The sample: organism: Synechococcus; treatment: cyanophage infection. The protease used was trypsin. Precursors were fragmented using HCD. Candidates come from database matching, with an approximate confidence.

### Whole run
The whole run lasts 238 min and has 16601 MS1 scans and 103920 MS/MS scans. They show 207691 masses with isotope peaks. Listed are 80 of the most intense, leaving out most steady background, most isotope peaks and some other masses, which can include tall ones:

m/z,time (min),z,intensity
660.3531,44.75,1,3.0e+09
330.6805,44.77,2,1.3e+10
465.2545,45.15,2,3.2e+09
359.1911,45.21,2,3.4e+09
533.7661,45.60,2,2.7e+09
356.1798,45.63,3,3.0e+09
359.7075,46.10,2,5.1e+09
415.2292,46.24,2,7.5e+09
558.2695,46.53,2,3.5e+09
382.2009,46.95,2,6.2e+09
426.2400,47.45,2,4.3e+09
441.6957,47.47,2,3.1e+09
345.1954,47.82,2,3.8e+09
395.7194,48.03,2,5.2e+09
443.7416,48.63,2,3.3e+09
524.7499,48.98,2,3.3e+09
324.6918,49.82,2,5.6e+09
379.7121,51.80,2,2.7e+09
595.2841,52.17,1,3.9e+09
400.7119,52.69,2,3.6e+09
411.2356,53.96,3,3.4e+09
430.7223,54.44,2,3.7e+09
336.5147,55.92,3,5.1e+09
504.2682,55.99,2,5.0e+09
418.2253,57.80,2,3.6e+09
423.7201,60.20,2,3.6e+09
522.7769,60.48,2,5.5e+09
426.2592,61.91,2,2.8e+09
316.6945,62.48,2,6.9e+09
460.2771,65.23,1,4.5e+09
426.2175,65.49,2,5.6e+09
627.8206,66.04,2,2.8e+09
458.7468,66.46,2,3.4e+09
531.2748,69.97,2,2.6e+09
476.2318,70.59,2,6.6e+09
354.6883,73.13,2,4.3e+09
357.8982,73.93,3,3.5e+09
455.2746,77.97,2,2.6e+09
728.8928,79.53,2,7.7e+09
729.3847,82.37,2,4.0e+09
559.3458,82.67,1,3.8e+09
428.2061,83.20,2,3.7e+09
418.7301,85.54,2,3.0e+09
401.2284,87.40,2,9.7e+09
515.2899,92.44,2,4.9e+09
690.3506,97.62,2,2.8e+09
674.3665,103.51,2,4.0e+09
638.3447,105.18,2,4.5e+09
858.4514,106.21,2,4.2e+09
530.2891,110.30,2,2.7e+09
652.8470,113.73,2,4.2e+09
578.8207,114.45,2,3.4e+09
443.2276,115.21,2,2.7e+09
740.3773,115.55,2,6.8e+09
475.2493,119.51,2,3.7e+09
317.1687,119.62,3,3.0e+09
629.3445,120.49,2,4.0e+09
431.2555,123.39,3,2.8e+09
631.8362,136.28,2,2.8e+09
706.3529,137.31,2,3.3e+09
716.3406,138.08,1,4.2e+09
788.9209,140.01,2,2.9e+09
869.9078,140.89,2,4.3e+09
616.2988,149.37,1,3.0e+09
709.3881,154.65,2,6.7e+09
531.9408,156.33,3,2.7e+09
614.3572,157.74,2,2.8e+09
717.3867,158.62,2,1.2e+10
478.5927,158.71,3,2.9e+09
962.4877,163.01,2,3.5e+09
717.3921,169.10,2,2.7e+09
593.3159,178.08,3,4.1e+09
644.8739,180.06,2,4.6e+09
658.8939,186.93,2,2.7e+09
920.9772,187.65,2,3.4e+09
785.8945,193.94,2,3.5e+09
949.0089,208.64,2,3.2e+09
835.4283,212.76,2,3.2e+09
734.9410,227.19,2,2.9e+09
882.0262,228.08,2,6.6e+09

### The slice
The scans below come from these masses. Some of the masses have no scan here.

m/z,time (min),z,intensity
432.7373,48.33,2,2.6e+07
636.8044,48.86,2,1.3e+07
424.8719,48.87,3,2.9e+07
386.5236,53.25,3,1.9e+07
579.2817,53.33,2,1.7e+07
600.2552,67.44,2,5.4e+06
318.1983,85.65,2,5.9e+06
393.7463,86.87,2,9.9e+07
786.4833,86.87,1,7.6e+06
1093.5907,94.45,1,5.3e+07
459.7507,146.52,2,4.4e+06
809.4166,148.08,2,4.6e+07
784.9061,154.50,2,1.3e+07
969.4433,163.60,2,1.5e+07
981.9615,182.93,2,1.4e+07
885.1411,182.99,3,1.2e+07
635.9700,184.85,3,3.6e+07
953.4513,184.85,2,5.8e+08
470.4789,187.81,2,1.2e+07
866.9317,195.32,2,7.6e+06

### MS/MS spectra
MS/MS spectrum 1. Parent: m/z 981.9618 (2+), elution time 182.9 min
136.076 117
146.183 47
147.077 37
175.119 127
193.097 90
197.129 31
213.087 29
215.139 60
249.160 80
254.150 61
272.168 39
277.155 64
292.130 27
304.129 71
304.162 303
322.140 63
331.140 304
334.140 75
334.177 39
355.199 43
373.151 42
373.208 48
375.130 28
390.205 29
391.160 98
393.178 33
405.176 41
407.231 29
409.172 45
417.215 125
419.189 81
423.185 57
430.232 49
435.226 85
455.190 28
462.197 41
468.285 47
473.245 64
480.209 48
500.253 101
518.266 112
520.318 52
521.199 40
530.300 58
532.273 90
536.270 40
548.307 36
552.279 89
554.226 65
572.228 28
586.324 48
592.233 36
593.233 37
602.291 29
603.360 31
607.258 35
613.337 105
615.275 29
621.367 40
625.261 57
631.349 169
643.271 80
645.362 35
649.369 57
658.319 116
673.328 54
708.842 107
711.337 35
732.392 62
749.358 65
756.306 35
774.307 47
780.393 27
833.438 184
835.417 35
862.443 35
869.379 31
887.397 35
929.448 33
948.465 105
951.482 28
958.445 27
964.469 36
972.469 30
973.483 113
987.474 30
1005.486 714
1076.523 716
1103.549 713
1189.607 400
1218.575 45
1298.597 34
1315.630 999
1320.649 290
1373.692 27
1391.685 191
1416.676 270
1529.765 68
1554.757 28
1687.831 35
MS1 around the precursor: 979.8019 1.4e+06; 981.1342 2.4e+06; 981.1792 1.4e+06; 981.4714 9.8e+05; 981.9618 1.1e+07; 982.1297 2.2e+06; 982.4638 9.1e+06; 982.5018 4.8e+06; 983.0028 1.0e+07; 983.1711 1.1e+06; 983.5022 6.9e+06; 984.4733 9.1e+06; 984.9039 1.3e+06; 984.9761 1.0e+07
What each peak is: 136.076: Y immonium | 175.119: y1+ | 193.097: a1+ | 304.162: y2+ | 391.160: b3-H2O+ | 409.172: b3+ | 419.189: y3+ | 423.185: int(STYA) | 532.273: y4+ | 554.226: b4-H2O+ | 615.275: a5+ | 625.261: b5-H2O+ | 643.271: b5+ | 645.362: y5+ | 732.392: y6+ | 756.306: b6-H2O+ | 774.307: b6+ | 833.438: y7+ | 869.379: b7-H2O+ | 887.397: b7+ | 948.465: y8+ | 987.474: y9-H2O+ | 1005.486: y9+ | 1076.523: y10+ | 1189.607: y11+ | 1320.649: y12+ | 1391.685: y13+ | 1554.757: y14+
Best match: (cam)-YSTYAMLAGDTSILDER (confidence 0.45)

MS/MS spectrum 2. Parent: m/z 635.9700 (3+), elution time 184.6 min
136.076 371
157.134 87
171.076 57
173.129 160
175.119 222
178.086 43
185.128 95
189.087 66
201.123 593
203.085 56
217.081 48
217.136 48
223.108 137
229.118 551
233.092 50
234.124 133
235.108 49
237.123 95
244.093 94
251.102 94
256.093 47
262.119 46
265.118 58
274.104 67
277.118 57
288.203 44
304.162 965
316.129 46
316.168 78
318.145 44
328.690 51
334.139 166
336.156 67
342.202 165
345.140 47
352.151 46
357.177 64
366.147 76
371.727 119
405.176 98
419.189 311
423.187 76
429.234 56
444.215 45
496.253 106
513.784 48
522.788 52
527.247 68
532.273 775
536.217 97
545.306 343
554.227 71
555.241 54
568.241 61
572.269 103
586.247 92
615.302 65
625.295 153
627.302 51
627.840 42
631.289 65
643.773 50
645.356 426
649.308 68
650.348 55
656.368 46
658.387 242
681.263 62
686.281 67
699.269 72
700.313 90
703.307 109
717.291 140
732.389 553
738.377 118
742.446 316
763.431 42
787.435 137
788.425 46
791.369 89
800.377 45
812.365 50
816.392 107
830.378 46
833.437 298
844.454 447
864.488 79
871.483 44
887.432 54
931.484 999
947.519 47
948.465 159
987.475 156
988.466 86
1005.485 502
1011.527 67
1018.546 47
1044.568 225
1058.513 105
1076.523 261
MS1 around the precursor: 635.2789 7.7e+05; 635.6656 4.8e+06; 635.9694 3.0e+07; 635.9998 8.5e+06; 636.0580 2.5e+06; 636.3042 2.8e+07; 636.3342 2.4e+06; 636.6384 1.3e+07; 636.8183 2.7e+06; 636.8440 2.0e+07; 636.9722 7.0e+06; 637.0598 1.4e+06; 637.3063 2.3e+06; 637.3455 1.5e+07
What each peak is: 136.076: Y immonium | 157.134: int(LA-CO) | 171.076: int(ST-H2O) | 173.129: int(SI-CO) | 175.119: y1+ | 185.128: int(LA) | 189.087: int(ST) | 201.123: int(SI) | 203.085: int(AM) | 217.081: int(DT) | 223.108: a2+ | 229.118: int(LD) | 233.092: b2-H2O+ | 235.108: int(YA) | 237.123: int(TY-CO) | 244.093: int(AGD) | 251.102: b2+ | 256.093: int(GDT-H2O) | 265.118: int(TY) | 274.104: int(GDT) | 304.162: y2+ | 316.168: int(AML) | 318.145: int(TYA-H2O) | 334.139: b3-H2O+ | 336.156: int(TYA) | 342.202: int(ILD) | 345.140: int(AGDT) | 352.151: b3+ | 357.177: int(LAGD) | 366.147: int(YAM) | 419.189: y3+ | 423.187: int(STYA) | 429.234: int(SILD) | 532.273: y4+ | 568.241: b5-H2O+ | 586.247: b5+ | 645.356: y5+ | 717.291: b6+ | 732.389: y6+ | 812.365: b7-H2O+ | 830.378: b7+ | 833.437: y7+ | 948.465: y8+ | 987.475: y9-H2O+ | 988.466: y9-NH3+ | 1005.485: y9+ | 1058.513: y10-H2O+ | 1076.523: y10+
Best match: YSTYAMLAGDTSILDER (confidence 0.99)

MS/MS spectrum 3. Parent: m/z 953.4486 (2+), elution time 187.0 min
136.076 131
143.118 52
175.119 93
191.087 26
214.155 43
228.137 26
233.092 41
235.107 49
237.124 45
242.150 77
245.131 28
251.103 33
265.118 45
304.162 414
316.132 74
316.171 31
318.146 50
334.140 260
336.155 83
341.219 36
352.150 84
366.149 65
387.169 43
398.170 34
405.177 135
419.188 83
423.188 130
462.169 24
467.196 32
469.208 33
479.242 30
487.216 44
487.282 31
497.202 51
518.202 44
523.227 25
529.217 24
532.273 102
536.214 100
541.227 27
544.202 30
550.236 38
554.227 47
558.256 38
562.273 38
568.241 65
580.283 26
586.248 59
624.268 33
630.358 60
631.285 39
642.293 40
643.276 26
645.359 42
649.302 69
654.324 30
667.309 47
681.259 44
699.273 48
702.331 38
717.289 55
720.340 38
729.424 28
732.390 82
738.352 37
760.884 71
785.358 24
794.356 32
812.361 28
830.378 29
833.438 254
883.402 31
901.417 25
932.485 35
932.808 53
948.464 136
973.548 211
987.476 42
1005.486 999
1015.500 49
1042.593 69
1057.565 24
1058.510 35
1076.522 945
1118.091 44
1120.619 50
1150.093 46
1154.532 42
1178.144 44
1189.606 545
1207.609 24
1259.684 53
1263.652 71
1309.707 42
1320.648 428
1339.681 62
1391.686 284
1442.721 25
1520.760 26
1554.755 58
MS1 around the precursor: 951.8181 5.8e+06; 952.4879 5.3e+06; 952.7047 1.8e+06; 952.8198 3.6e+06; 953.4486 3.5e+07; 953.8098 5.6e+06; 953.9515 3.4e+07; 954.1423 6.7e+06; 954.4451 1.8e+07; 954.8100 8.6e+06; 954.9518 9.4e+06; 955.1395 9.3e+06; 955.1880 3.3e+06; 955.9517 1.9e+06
The same neutral mass as scan 2, at another charge, but 2 min later. The peaks in common include scan 2's y3+, y4+, y5+, y6+, y7+, y8+, y9+ and y10+.
What each peak is: 136.076: Y immonium | 175.119: y1+ | 233.092: b2-H2O+ | 235.107: int(YA) | 237.124: int(TY-CO) | 242.150: int(LAG) | 245.131: int(ML) | 251.103: b2+ | 265.118: int(TY) | 304.162: y2+ | 316.171: int(AML) | 318.146: int(TYA-H2O) | 334.140: b3-H2O+ | 336.155: int(TYA) | 352.150: b3+ | 366.149: int(YAM) | 419.188: y3+ | 423.188: int(STYA) | 467.196: int(TYAM) | 497.202: b4-H2O+ | 532.273: y4+ | 558.256: a5+ | 568.241: b5-H2O+ | 586.248: b5+ | 645.359: y5+ | 717.289: b6+ | 732.390: y6+ | 812.361: b7-H2O+ | 830.378: b7+ | 833.438: y7+ | 883.402: b8-H2O+ | 901.417: b8+ | 948.464: y8+ | 987.476: y9-H2O+ | 1005.486: y9+ | 1058.510: y10-H2O+ | 1076.522: y10+ | 1189.606: y11+ | 1320.648: y12+ | 1391.686: y13+ | 1554.755: y14+
Best match: YSTYAMLAGDTSILDER (confidence 0.99)

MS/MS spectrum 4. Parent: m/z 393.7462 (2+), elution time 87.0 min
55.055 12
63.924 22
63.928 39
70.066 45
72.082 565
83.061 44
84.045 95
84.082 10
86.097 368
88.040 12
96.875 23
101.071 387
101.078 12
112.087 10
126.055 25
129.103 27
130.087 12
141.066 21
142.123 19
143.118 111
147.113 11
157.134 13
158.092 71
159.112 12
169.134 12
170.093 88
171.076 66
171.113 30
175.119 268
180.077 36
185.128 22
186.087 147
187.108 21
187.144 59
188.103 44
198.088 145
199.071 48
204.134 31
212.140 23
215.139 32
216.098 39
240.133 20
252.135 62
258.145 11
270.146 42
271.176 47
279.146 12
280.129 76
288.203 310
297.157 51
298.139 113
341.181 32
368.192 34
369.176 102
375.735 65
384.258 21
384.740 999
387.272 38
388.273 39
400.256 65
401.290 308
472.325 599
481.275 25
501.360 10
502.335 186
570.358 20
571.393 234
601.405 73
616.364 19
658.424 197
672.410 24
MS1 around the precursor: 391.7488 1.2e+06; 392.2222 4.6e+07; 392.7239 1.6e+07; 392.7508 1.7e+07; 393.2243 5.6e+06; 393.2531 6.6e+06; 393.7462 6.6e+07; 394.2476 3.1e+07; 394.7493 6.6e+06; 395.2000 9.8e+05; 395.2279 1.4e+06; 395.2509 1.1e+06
What each peak is: 72.082: V immonium | 84.045: Q-NH3 immonium | 86.097: L/I immonium | 101.071: a1+ | 112.087: R-NH3 immonium | 143.118: int(VA-CO) | 157.134: int(AL-CO) | 158.092: y1-NH3+ | 159.112: int(SV-CO) | 171.113: int(VA) | 175.119: y1+ | 185.128: int(AL) | 187.108: int(SV) | 188.103: a2+ | 198.088: b2-H2O+ | 199.071: b2-NH3+ | 216.098: b2+ | 240.133: int(SVA-H2O) | 258.145: int(SVA) | 271.176: y2-NH3+ | 288.203: y2+ | 297.157: b3-H2O+ | 298.139: b3-NH3+ | 368.192: b4-H2O+ | 369.176: b4-NH3+ | 384.258: y3-NH3+ | 384.740: parent-H2O++ | 401.290: y3+ | 472.325: y4+ | 481.275: b5-H2O+ | 571.393: y5+ | 658.424: y6+
Best match: QSVALLR (confidence 0.99)

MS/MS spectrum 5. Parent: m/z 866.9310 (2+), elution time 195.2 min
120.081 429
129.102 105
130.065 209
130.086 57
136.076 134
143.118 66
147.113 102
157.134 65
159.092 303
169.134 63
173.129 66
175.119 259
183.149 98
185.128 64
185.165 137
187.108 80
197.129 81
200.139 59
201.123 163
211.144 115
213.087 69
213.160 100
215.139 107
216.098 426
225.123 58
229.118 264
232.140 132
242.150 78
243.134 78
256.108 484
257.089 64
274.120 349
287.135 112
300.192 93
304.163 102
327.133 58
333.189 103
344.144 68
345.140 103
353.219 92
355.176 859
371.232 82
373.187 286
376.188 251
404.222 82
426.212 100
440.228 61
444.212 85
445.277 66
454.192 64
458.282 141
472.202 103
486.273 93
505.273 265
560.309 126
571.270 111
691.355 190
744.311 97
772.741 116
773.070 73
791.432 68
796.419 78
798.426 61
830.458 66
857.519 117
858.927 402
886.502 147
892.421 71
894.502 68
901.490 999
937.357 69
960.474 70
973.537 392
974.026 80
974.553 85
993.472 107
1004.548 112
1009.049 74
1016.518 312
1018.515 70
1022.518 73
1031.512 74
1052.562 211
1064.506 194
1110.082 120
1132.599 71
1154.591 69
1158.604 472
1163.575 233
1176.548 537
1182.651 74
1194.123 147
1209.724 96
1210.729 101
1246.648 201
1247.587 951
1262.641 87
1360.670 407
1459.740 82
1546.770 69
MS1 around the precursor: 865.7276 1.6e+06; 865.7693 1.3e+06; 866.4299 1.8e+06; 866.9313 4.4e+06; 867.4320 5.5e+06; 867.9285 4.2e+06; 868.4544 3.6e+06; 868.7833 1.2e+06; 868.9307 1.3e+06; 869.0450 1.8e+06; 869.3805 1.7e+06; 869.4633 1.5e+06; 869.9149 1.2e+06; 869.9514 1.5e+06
What each peak is: 157.134: int(IA-CO) | 159.092: W immonium | 175.119: y1+ | 183.149: int(PL-CO) | 185.128: int(IA) | 185.165: int(VI-CO) | 187.108: int(SV) | 211.144: int(PL) | 213.087: int(DP) | 213.160: int(VI) | 256.108: b2-H2O+ | 274.120: b2+ | 300.192: int(SVI) | 333.189: y3+ | 355.176: b3-H2O+ | 371.232: int(SVIA) | 373.187: b3+ | 404.222: y4+ | 486.273: b4+ | 505.273: y5+ | 691.355: y6+ | 901.490: y8+ | 1016.518: y9+ | 1176.548: y10+ | 1247.587: y11+ | 1360.670: y12+ | 1459.740: y13+ | 1546.770: y14+
Best match: WSVIAC(cam)DPLWTASAR (confidence 0.99)

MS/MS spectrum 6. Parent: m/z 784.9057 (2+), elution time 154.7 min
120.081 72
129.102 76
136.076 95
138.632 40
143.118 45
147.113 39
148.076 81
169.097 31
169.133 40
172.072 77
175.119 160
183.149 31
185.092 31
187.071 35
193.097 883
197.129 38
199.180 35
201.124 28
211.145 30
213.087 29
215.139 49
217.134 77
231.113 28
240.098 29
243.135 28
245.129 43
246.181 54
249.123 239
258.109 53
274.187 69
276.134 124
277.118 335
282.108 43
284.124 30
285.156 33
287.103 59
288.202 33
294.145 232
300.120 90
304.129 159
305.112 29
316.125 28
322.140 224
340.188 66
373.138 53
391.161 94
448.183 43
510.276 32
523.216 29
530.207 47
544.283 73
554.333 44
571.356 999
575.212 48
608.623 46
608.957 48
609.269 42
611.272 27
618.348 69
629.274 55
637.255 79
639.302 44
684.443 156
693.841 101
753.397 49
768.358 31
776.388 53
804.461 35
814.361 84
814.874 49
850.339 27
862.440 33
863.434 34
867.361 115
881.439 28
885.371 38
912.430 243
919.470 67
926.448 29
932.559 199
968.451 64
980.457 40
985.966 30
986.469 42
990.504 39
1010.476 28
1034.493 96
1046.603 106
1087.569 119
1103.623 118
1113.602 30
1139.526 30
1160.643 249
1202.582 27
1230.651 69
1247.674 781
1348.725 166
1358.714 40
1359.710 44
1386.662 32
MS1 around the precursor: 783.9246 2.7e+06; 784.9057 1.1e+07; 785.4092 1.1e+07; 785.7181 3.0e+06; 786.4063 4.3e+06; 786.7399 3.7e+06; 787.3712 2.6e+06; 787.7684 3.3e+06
What each peak is: 120.081: F immonium | 136.076: Y immonium | 172.072: int(GN) | 175.119: y1+ | 183.149: int(IP-CO) | 193.097: a1+ | 197.129: int(TI-H2O) | 201.124: int(TV) | 211.145: int(IP) | 215.139: int(TI) | 231.113: int(FT-H2O) | 249.123: int(FT) | 274.187: y2+ | 294.145: a2+ | 304.129: b2-H2O+ | 316.125: int(SGGN) | 322.140: b2+ | 391.161: b3-H2O+ | 448.183: b4-H2O+ | 523.216: b5+ | 554.333: y5-NH3+ | 571.356: y5+ | 637.255: b6+ | 684.443: y6+ | 776.388: parent-NH3++ | 867.361: b8-H2O+ | 885.371: b8+ | 932.559: y8+ | 980.457: b9-H2O+ | 1046.603: y9+ | 1103.623: y10+ | 1160.643: y11+ | 1230.651: y12-NH3+ | 1247.674: y12+ | 1348.725: y13+
Best match: (cam)-YTSGGNFTIPTVVR (confidence 0.80)

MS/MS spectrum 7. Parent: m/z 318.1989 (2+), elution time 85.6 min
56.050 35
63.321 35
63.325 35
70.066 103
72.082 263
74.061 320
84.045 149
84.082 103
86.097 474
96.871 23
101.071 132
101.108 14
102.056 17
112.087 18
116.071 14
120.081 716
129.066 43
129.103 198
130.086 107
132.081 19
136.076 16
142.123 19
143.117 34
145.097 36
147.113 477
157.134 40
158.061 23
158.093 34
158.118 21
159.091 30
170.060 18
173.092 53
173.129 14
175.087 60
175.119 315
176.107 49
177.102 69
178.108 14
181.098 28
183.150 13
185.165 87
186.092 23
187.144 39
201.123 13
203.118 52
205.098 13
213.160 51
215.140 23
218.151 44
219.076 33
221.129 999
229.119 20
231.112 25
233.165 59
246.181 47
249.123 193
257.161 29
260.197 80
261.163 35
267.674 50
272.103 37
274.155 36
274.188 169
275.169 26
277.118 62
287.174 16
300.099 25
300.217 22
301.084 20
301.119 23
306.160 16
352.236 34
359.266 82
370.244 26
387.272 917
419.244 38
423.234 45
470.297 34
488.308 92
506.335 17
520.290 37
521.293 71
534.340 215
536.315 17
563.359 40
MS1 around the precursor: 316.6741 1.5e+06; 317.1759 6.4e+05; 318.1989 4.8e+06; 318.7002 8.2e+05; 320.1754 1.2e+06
What each peak is: nothing assigned
Best match: not identified

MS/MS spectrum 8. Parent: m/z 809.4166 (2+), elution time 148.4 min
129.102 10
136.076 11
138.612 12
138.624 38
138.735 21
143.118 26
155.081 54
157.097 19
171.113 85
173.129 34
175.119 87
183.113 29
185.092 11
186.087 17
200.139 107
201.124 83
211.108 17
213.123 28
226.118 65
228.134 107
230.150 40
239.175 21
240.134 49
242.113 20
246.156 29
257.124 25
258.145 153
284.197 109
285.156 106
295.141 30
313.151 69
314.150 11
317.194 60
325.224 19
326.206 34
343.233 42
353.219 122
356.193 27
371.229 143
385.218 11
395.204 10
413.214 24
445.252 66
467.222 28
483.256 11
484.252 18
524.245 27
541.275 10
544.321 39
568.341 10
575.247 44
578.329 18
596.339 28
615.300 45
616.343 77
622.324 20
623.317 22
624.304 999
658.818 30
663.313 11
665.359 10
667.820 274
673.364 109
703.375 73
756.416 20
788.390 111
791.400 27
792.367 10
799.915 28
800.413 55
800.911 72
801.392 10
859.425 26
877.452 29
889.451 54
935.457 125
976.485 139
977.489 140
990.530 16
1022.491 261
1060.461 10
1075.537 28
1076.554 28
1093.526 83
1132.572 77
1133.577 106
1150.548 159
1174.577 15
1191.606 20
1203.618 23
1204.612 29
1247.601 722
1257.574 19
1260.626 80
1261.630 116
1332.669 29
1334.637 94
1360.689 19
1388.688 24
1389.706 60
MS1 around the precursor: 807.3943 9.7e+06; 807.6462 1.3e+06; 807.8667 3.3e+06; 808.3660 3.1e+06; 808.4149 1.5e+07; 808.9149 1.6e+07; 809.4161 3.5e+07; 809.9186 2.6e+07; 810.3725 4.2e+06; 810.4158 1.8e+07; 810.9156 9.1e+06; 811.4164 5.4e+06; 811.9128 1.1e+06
What each peak is: 143.118: a2+ | 155.081: int(PG) | 157.097: int(SP-CO) | 171.113: b2+ | 173.129: int(LS-CO) | 175.119: y1+ | 183.113: int(LS-H2O) | 185.092: int(SP) | 201.124: int(LS) | 226.118: int(PGA) | 240.134: int(GLS-H2O) | 242.113: int(SPG) | 246.156: y2+ | 258.145: int(GLS) | 284.197: b3+ | 313.151: int(SPGA) | 317.194: y3+ | 343.233: a4+ | 353.219: b4-H2O+ | 371.229: b4+ | 445.252: y4+ | 544.321: y5+ | 568.341: a7+ | 575.247: int(PGASFD) | 578.329: b7-H2O+ | 596.339: b7+ | 615.300: y12-H2O++ | 624.304: y12++ | 658.818: y13-H2O++ | 665.359: b8-H2O+ | 667.820: y13++ | 673.364: y6+ | 788.390: y7+ | 800.413: parent-H2O++ | 800.911: parent-H2O++ isotope | 935.457: y8+ | 1022.491: y9+ | 1093.526: y10+ | 1150.548: y11+ | 1247.601: y12+ | 1334.637: y13+
Best match: LGLSPGASFDEVQAAR (confidence 0.99)
Likely interfering peptide: NLGAGAGVSWSPSSGLR [z=2] - 228.134: b2+ | 285.156: b3+ | 356.193: b4+ | 413.214: b5+ | 484.252: b6+ | 541.275: b7+ | 616.343: y6+ | 703.375: y7+ | 889.451: y8+ | 976.485: y9+ | 1132.572: y11+ | 1203.618: y12+ | 1260.626: y13+ | 1388.688: y15+

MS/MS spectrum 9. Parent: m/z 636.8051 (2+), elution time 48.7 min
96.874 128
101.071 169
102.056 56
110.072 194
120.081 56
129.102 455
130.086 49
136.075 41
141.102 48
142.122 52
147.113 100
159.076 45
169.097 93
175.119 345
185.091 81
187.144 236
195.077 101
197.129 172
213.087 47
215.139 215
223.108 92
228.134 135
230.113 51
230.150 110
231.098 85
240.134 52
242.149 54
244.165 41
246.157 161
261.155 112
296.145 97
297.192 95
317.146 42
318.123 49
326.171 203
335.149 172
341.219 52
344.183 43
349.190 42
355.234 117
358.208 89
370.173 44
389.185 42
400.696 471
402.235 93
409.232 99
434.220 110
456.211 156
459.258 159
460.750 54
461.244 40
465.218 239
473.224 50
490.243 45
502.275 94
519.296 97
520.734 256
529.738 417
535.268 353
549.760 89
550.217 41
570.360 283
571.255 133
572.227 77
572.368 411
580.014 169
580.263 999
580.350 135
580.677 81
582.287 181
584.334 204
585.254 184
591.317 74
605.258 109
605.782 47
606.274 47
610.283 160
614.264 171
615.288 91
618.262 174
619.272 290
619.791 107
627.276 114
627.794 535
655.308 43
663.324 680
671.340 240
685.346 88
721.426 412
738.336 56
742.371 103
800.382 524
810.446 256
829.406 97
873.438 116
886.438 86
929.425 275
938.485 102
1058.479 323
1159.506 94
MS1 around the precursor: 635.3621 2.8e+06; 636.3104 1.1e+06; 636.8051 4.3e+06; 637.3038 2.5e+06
What each peak is: 101.071: Q immonium | 102.056: E immonium | 110.072: H immonium | 175.119: y1+ | 187.144: a2+ | 197.129: b2-H2O+ | 213.087: int(TE-H2O) | 215.139: b2+ | 230.113: int(QT) | 231.098: int(TE) | 318.123: y2-NH3+ | 326.171: b3-H2O+ | 335.149: y2+ | 344.183: b3+ | 400.696: y6++ | 434.220: y3+ | 456.211: y7-H2O++ | 465.218: y7++ | 473.224: b4+ | 520.734: y8-H2O++ | 529.738: y8++ | 535.268: y4+ | 571.255: y9-H2O++ | 580.263: y9++ | 582.287: a5+ | 610.283: b5+ | 627.794: parent-H2O++ | 663.324: y5+ | 738.336: b6+ | 800.382: y6+ | 929.425: y7+ | 1058.479: y8+ | 1159.506: y9+
Best match: ITEEHQTVC(cam)R (confidence 0.99)

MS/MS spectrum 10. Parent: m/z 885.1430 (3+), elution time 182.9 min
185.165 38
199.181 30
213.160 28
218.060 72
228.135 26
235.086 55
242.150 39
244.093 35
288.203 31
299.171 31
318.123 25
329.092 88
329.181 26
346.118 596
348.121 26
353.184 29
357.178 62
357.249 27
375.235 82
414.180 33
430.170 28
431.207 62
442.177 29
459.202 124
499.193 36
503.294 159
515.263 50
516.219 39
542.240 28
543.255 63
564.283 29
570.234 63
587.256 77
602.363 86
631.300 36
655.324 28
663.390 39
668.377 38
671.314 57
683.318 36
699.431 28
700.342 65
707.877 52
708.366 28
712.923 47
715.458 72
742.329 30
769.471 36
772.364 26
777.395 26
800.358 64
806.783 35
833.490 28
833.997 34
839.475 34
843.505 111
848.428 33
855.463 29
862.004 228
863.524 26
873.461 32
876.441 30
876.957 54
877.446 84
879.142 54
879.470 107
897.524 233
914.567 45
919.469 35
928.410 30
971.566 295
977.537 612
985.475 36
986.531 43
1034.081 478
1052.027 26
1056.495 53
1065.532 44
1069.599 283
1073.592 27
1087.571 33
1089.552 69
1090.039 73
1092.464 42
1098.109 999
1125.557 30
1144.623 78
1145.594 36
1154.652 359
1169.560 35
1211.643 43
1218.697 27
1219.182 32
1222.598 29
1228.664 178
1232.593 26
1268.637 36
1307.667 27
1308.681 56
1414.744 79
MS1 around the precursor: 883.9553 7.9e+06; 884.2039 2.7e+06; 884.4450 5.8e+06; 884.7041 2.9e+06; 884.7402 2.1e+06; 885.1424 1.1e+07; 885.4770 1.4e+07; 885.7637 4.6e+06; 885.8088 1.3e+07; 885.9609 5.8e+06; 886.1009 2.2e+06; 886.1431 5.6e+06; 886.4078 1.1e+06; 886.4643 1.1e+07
What each peak is: 185.165: int(IV-CO) | 213.160: int(IV) | 218.060: b2+ | 242.150: int(QL) | 288.203: y2+ | 299.171: int(GQL) | 318.123: a3+ | 329.092: b3-NH3+ | 329.181: int(VTQ) | 346.118: b3+ | 375.235: y3+ | 431.207: a4+ | 442.177: b4-NH3+ | 459.202: b4+ | 499.193: b5-NH3+ | 516.219: b5+ | 570.234: b6-NH3+ | 587.256: b6+ | 602.363: y5+ | 663.390: y12++ | 683.318: b7-NH3+ | 700.342: b7+ | 712.923: y13++ | 769.471: y14++ | 833.490: y15++ | 833.997: y15++ isotope | 862.004: y16++ | 879.142: parent-H2O+++ | 879.470: parent-NH3+++ | 897.524: y17++ | 977.537: y18++ | 1034.081: y19++ | 1069.599: y20++ | 1098.109: y21++ | 1154.652: y22++
Best match: C(cam)GQLGALC(cam)AGQIVTQLGARPQVSLR (confidence 0.98)
Likely interfering peptide: LGGEWQEGAQLVQSIR [z=2] - 228.135: b3+ | 357.178: b4+ | 503.294: y4+ | 543.255: b5+ | 671.314: b6+ | 800.358: b7+ | 843.505: y7+ | 971.566: y9+ | 1169.560: b11+ | 1228.664: y11+ | 1268.637: b12+ | 1414.744: y12+

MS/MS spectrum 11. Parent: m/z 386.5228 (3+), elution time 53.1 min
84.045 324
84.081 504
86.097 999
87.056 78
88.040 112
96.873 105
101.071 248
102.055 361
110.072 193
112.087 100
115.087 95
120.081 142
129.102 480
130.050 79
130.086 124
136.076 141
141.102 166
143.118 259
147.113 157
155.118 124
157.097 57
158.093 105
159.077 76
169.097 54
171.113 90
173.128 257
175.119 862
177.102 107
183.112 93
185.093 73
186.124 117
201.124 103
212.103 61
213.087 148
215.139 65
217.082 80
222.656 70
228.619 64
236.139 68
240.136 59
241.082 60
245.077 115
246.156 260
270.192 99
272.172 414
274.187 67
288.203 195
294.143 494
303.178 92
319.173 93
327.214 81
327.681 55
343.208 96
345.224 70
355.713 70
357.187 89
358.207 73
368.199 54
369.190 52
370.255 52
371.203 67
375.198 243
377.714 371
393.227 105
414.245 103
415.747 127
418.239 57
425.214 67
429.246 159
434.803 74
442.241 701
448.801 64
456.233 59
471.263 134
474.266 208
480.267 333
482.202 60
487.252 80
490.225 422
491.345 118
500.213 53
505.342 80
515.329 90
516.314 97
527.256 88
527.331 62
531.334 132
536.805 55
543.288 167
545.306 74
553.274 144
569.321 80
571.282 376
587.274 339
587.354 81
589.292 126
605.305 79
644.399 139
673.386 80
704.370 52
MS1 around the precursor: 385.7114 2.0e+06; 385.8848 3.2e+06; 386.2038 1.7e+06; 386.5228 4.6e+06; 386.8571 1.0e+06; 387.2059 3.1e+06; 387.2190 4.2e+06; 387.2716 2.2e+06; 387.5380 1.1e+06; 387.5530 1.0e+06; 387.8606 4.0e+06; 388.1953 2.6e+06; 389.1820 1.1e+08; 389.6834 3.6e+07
What each peak is: 84.045: E-H2O immonium | 86.097: L/I immonium | 88.040: D immonium | 102.055: E immonium | 112.087: R-NH3 immonium | 158.093: y1-NH3+ | 175.119: y1+ | 246.156: y2+ | 270.192: b2+ | 294.143: y5++ | 327.214: b3+ | 357.187: y3-H2O+ | 375.198: y3+ | 414.245: a4+ | 425.214: b4-NH3+ | 442.241: b4+ | 490.225: y4+ | 543.288: a5+ | 553.274: b5-H2O+ | 571.282: b5+ | 587.274: y5+
Best match: RLGDEPDEAR (confidence 0.99)

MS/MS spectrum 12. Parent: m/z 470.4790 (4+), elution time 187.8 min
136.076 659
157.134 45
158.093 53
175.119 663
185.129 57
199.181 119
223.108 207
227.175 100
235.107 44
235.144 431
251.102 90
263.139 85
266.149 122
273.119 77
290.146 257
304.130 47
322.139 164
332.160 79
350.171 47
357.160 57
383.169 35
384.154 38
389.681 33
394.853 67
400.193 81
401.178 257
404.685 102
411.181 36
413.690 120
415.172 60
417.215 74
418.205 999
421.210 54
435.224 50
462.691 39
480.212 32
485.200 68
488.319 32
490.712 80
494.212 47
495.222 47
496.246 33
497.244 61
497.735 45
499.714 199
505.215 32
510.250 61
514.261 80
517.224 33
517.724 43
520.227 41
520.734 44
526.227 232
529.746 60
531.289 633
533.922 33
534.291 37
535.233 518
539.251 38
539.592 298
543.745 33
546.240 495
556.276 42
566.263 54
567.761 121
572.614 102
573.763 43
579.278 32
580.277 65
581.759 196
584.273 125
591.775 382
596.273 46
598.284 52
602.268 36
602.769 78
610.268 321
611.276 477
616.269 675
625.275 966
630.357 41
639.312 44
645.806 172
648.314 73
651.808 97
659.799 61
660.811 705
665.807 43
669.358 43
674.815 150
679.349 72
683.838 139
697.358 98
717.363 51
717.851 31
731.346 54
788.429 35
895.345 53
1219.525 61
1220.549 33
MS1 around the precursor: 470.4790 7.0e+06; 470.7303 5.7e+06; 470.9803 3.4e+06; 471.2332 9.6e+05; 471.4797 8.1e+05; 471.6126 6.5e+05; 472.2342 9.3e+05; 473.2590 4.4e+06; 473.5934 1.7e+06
What each peak is: nothing assigned
Best match: unidentified

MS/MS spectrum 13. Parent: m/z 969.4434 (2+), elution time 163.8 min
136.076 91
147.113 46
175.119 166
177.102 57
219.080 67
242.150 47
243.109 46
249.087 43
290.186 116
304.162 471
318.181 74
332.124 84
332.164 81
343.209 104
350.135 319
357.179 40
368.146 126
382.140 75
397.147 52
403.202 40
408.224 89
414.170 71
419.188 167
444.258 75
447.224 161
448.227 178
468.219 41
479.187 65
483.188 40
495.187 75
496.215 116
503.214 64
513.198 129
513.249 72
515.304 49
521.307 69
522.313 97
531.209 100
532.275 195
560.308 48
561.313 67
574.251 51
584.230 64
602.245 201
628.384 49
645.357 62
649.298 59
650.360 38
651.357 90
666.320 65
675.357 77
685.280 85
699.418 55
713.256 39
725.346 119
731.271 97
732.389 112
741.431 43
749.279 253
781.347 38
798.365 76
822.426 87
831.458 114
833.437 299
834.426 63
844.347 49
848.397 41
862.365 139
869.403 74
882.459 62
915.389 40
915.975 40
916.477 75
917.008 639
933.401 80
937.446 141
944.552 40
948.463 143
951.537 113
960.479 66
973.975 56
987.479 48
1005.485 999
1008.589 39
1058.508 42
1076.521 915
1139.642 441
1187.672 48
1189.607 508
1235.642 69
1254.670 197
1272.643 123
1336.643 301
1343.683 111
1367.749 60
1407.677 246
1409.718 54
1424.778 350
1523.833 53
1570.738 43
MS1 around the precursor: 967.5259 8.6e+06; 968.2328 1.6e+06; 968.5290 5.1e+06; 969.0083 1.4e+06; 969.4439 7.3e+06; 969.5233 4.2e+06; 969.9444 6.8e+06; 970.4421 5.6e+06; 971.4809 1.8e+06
Compared with scan 2, the neutral mass is about 31.98 Da heavier. The peaks in common include that scan's y3+, y4+, y5+, y6+, y7+, y8+, y9+ and y10+. Shifted by that mass: that scan's b6+ to 749.279, b7+ to 862.365.
What each peak is: 136.076: Y immonium | 175.119: y1+ | 242.150: int(LAG) | 304.162: y2+ | 357.179: int(LAGD) | 419.188: y3+ | 532.275: y4+ | 645.357: y5+ | 731.271: b6-H2O+ | 732.389: y6+ | 749.279: b6+ | 833.437: y7+ | 844.347: b7-H2O+ | 862.365: b7+ | 915.389: b8-H2O+ | 933.401: b8+ | 948.463: y8+ | 987.479: y9-H2O+ | 1005.485: y9+ | 1058.508: y10-H2O+ | 1076.521: y10+ | 1189.607: y11+
Best match: YSTYAM(diox)LAGDTSILDER (confidence 0.90)

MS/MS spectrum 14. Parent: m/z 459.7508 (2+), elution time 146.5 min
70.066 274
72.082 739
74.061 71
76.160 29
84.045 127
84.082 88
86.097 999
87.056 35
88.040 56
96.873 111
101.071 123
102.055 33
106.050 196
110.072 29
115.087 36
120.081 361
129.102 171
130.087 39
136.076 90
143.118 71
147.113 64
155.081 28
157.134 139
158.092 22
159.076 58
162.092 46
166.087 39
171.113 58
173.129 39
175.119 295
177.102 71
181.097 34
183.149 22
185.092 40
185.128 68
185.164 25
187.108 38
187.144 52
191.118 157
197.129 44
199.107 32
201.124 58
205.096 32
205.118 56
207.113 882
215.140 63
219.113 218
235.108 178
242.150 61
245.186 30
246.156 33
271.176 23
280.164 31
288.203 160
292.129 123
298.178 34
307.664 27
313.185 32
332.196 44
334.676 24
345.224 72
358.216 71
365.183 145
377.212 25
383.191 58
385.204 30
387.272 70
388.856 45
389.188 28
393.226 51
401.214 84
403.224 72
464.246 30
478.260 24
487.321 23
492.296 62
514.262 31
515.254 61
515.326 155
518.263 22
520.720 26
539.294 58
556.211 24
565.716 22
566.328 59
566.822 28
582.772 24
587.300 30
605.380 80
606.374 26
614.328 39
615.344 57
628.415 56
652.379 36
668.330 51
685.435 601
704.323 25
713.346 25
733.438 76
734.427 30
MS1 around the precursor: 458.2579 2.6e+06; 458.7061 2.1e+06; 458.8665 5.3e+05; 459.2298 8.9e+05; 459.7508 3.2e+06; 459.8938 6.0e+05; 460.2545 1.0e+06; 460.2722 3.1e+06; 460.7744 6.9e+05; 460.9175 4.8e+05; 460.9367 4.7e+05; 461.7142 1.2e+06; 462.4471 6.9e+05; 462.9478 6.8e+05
What each peak is: 70.066: P immonium | 72.082: V immonium | 74.061: T immonium | 86.097: L/I immonium | 88.040: y1-H2O+ | 106.050: y1+ | 120.081: F immonium | 187.108: y2-H2O+ | 191.118: a2+ | 205.118: y2+ | 219.113: b2+ | 280.164: int(LPS-H2O) | 298.178: int(LPS) | 332.196: b3+ | 383.191: int(PSPT) | 385.204: y4-H2O+ | 403.224: y4+ | 587.300: y6+
Best match: AFLPSPTVS (confidence 0.95)

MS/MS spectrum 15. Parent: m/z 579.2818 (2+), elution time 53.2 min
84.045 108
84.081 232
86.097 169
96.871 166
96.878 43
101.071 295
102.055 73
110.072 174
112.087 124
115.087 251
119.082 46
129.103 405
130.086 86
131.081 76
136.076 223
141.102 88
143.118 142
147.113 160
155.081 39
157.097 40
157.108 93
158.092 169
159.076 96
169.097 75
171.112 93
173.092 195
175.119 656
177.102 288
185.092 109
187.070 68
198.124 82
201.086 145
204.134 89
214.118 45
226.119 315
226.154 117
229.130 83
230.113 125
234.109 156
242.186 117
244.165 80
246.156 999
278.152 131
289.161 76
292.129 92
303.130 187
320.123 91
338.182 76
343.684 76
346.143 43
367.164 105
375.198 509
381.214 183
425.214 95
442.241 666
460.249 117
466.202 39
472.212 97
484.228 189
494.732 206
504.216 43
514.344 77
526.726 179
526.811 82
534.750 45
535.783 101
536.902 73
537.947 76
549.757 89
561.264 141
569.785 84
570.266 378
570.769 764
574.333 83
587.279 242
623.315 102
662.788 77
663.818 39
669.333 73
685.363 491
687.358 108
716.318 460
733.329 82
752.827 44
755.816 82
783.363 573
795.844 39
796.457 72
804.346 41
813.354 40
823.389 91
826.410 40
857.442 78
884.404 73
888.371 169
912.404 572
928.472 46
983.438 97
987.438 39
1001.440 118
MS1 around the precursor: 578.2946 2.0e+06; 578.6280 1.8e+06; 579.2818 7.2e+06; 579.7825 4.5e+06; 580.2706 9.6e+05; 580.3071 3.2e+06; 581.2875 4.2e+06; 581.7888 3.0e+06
Same neutral mass as scan 11, at another charge and at about the same time. Shared peaks include that scan's b4+, y1+, y2+, y3+ and y5+.
What each peak is: 84.045: E-H2O immonium | 86.097: L/I immonium | 102.055: E immonium | 112.087: R-NH3 immonium | 143.118: int(LG-CO) | 157.108: y1-H2O+ | 158.092: y1-NH3+ | 171.112: int(LG) | 173.092: int(EA-CO) | 175.119: y1+ | 201.086: int(EA) | 229.130: y2-NH3+ | 246.156: y2+ | 375.198: y3+ | 425.214: b4-NH3+ | 442.241: b4+ | 472.212: y4-H2O+ | 570.769: parent-NH3++ | 587.279: y5+ | 716.318: y6+ | 783.363: b7+ | 888.371: y8+ | 912.404: b8+ | 983.438: b9+
Best match: RLGDEPDEAR (confidence 0.99)

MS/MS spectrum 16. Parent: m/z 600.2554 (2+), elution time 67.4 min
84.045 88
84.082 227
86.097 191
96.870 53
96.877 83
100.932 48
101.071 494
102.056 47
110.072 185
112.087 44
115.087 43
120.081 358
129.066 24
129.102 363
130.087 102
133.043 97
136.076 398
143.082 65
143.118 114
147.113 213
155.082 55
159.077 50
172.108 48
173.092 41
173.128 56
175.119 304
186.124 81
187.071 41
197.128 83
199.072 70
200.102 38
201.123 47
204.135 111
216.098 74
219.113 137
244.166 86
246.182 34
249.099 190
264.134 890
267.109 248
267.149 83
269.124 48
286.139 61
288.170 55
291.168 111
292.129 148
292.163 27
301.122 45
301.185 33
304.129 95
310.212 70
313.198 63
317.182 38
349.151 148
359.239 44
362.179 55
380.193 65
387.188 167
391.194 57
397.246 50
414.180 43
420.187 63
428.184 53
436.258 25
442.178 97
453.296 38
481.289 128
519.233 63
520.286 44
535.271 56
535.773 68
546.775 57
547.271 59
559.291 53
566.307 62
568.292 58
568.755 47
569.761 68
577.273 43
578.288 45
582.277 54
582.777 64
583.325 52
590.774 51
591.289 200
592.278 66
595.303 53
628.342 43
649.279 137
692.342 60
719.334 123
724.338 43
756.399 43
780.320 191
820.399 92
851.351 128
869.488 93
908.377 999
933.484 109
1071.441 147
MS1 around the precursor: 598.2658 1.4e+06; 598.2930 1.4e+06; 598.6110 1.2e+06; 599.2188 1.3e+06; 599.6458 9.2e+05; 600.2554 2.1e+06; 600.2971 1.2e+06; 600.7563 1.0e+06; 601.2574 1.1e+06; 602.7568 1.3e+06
What each peak is: 84.045: E-H2O immonium | 101.071: a1+ | 102.056: E immonium | 112.087: R-NH3 immonium | 129.066: b1+ | 136.076: Y immonium | 175.119: y1+ | 264.134: a2+ | 292.129: b2+ | 349.151: b3+ | 391.194: y3+ | 420.187: b4+ | 649.279: y5+ | 780.320: y6+ | 851.351: y7+ | 908.377: y8+ | 1071.441: y9+
Best match: (cam)-AYGAMEESER (confidence 0.85)

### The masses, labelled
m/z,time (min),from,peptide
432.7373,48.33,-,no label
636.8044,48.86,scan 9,ITEEHQTVC(cam)R
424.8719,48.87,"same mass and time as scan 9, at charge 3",ITEEHQTVC(cam)R
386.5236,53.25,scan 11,RLGDEPDEAR
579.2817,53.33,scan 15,RLGDEPDEAR
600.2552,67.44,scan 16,(cam)-AYGAMEESER
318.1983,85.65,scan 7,no label
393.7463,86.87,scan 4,QSVALLR
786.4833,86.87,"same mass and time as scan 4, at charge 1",QSVALLR
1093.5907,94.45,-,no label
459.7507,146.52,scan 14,AFLPSPTVS
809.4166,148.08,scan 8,LGLSPGASFDEVQAAR
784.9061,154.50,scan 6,(cam)-YTSGGNFTIPTVVR (uncertain)
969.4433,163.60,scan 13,YSTYAM(diox)LAGDTSILDER
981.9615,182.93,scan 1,(cam)-YSTYAMLAGDTSILDER (only a guess)
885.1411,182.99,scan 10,C(cam)GQLGALC(cam)AGQIVTQLGARPQVSLR
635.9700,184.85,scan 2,YSTYAMLAGDTSILDER
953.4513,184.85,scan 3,YSTYAMLAGDTSILDER
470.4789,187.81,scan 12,no label
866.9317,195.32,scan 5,WSVIAC(cam)DPLWTASAR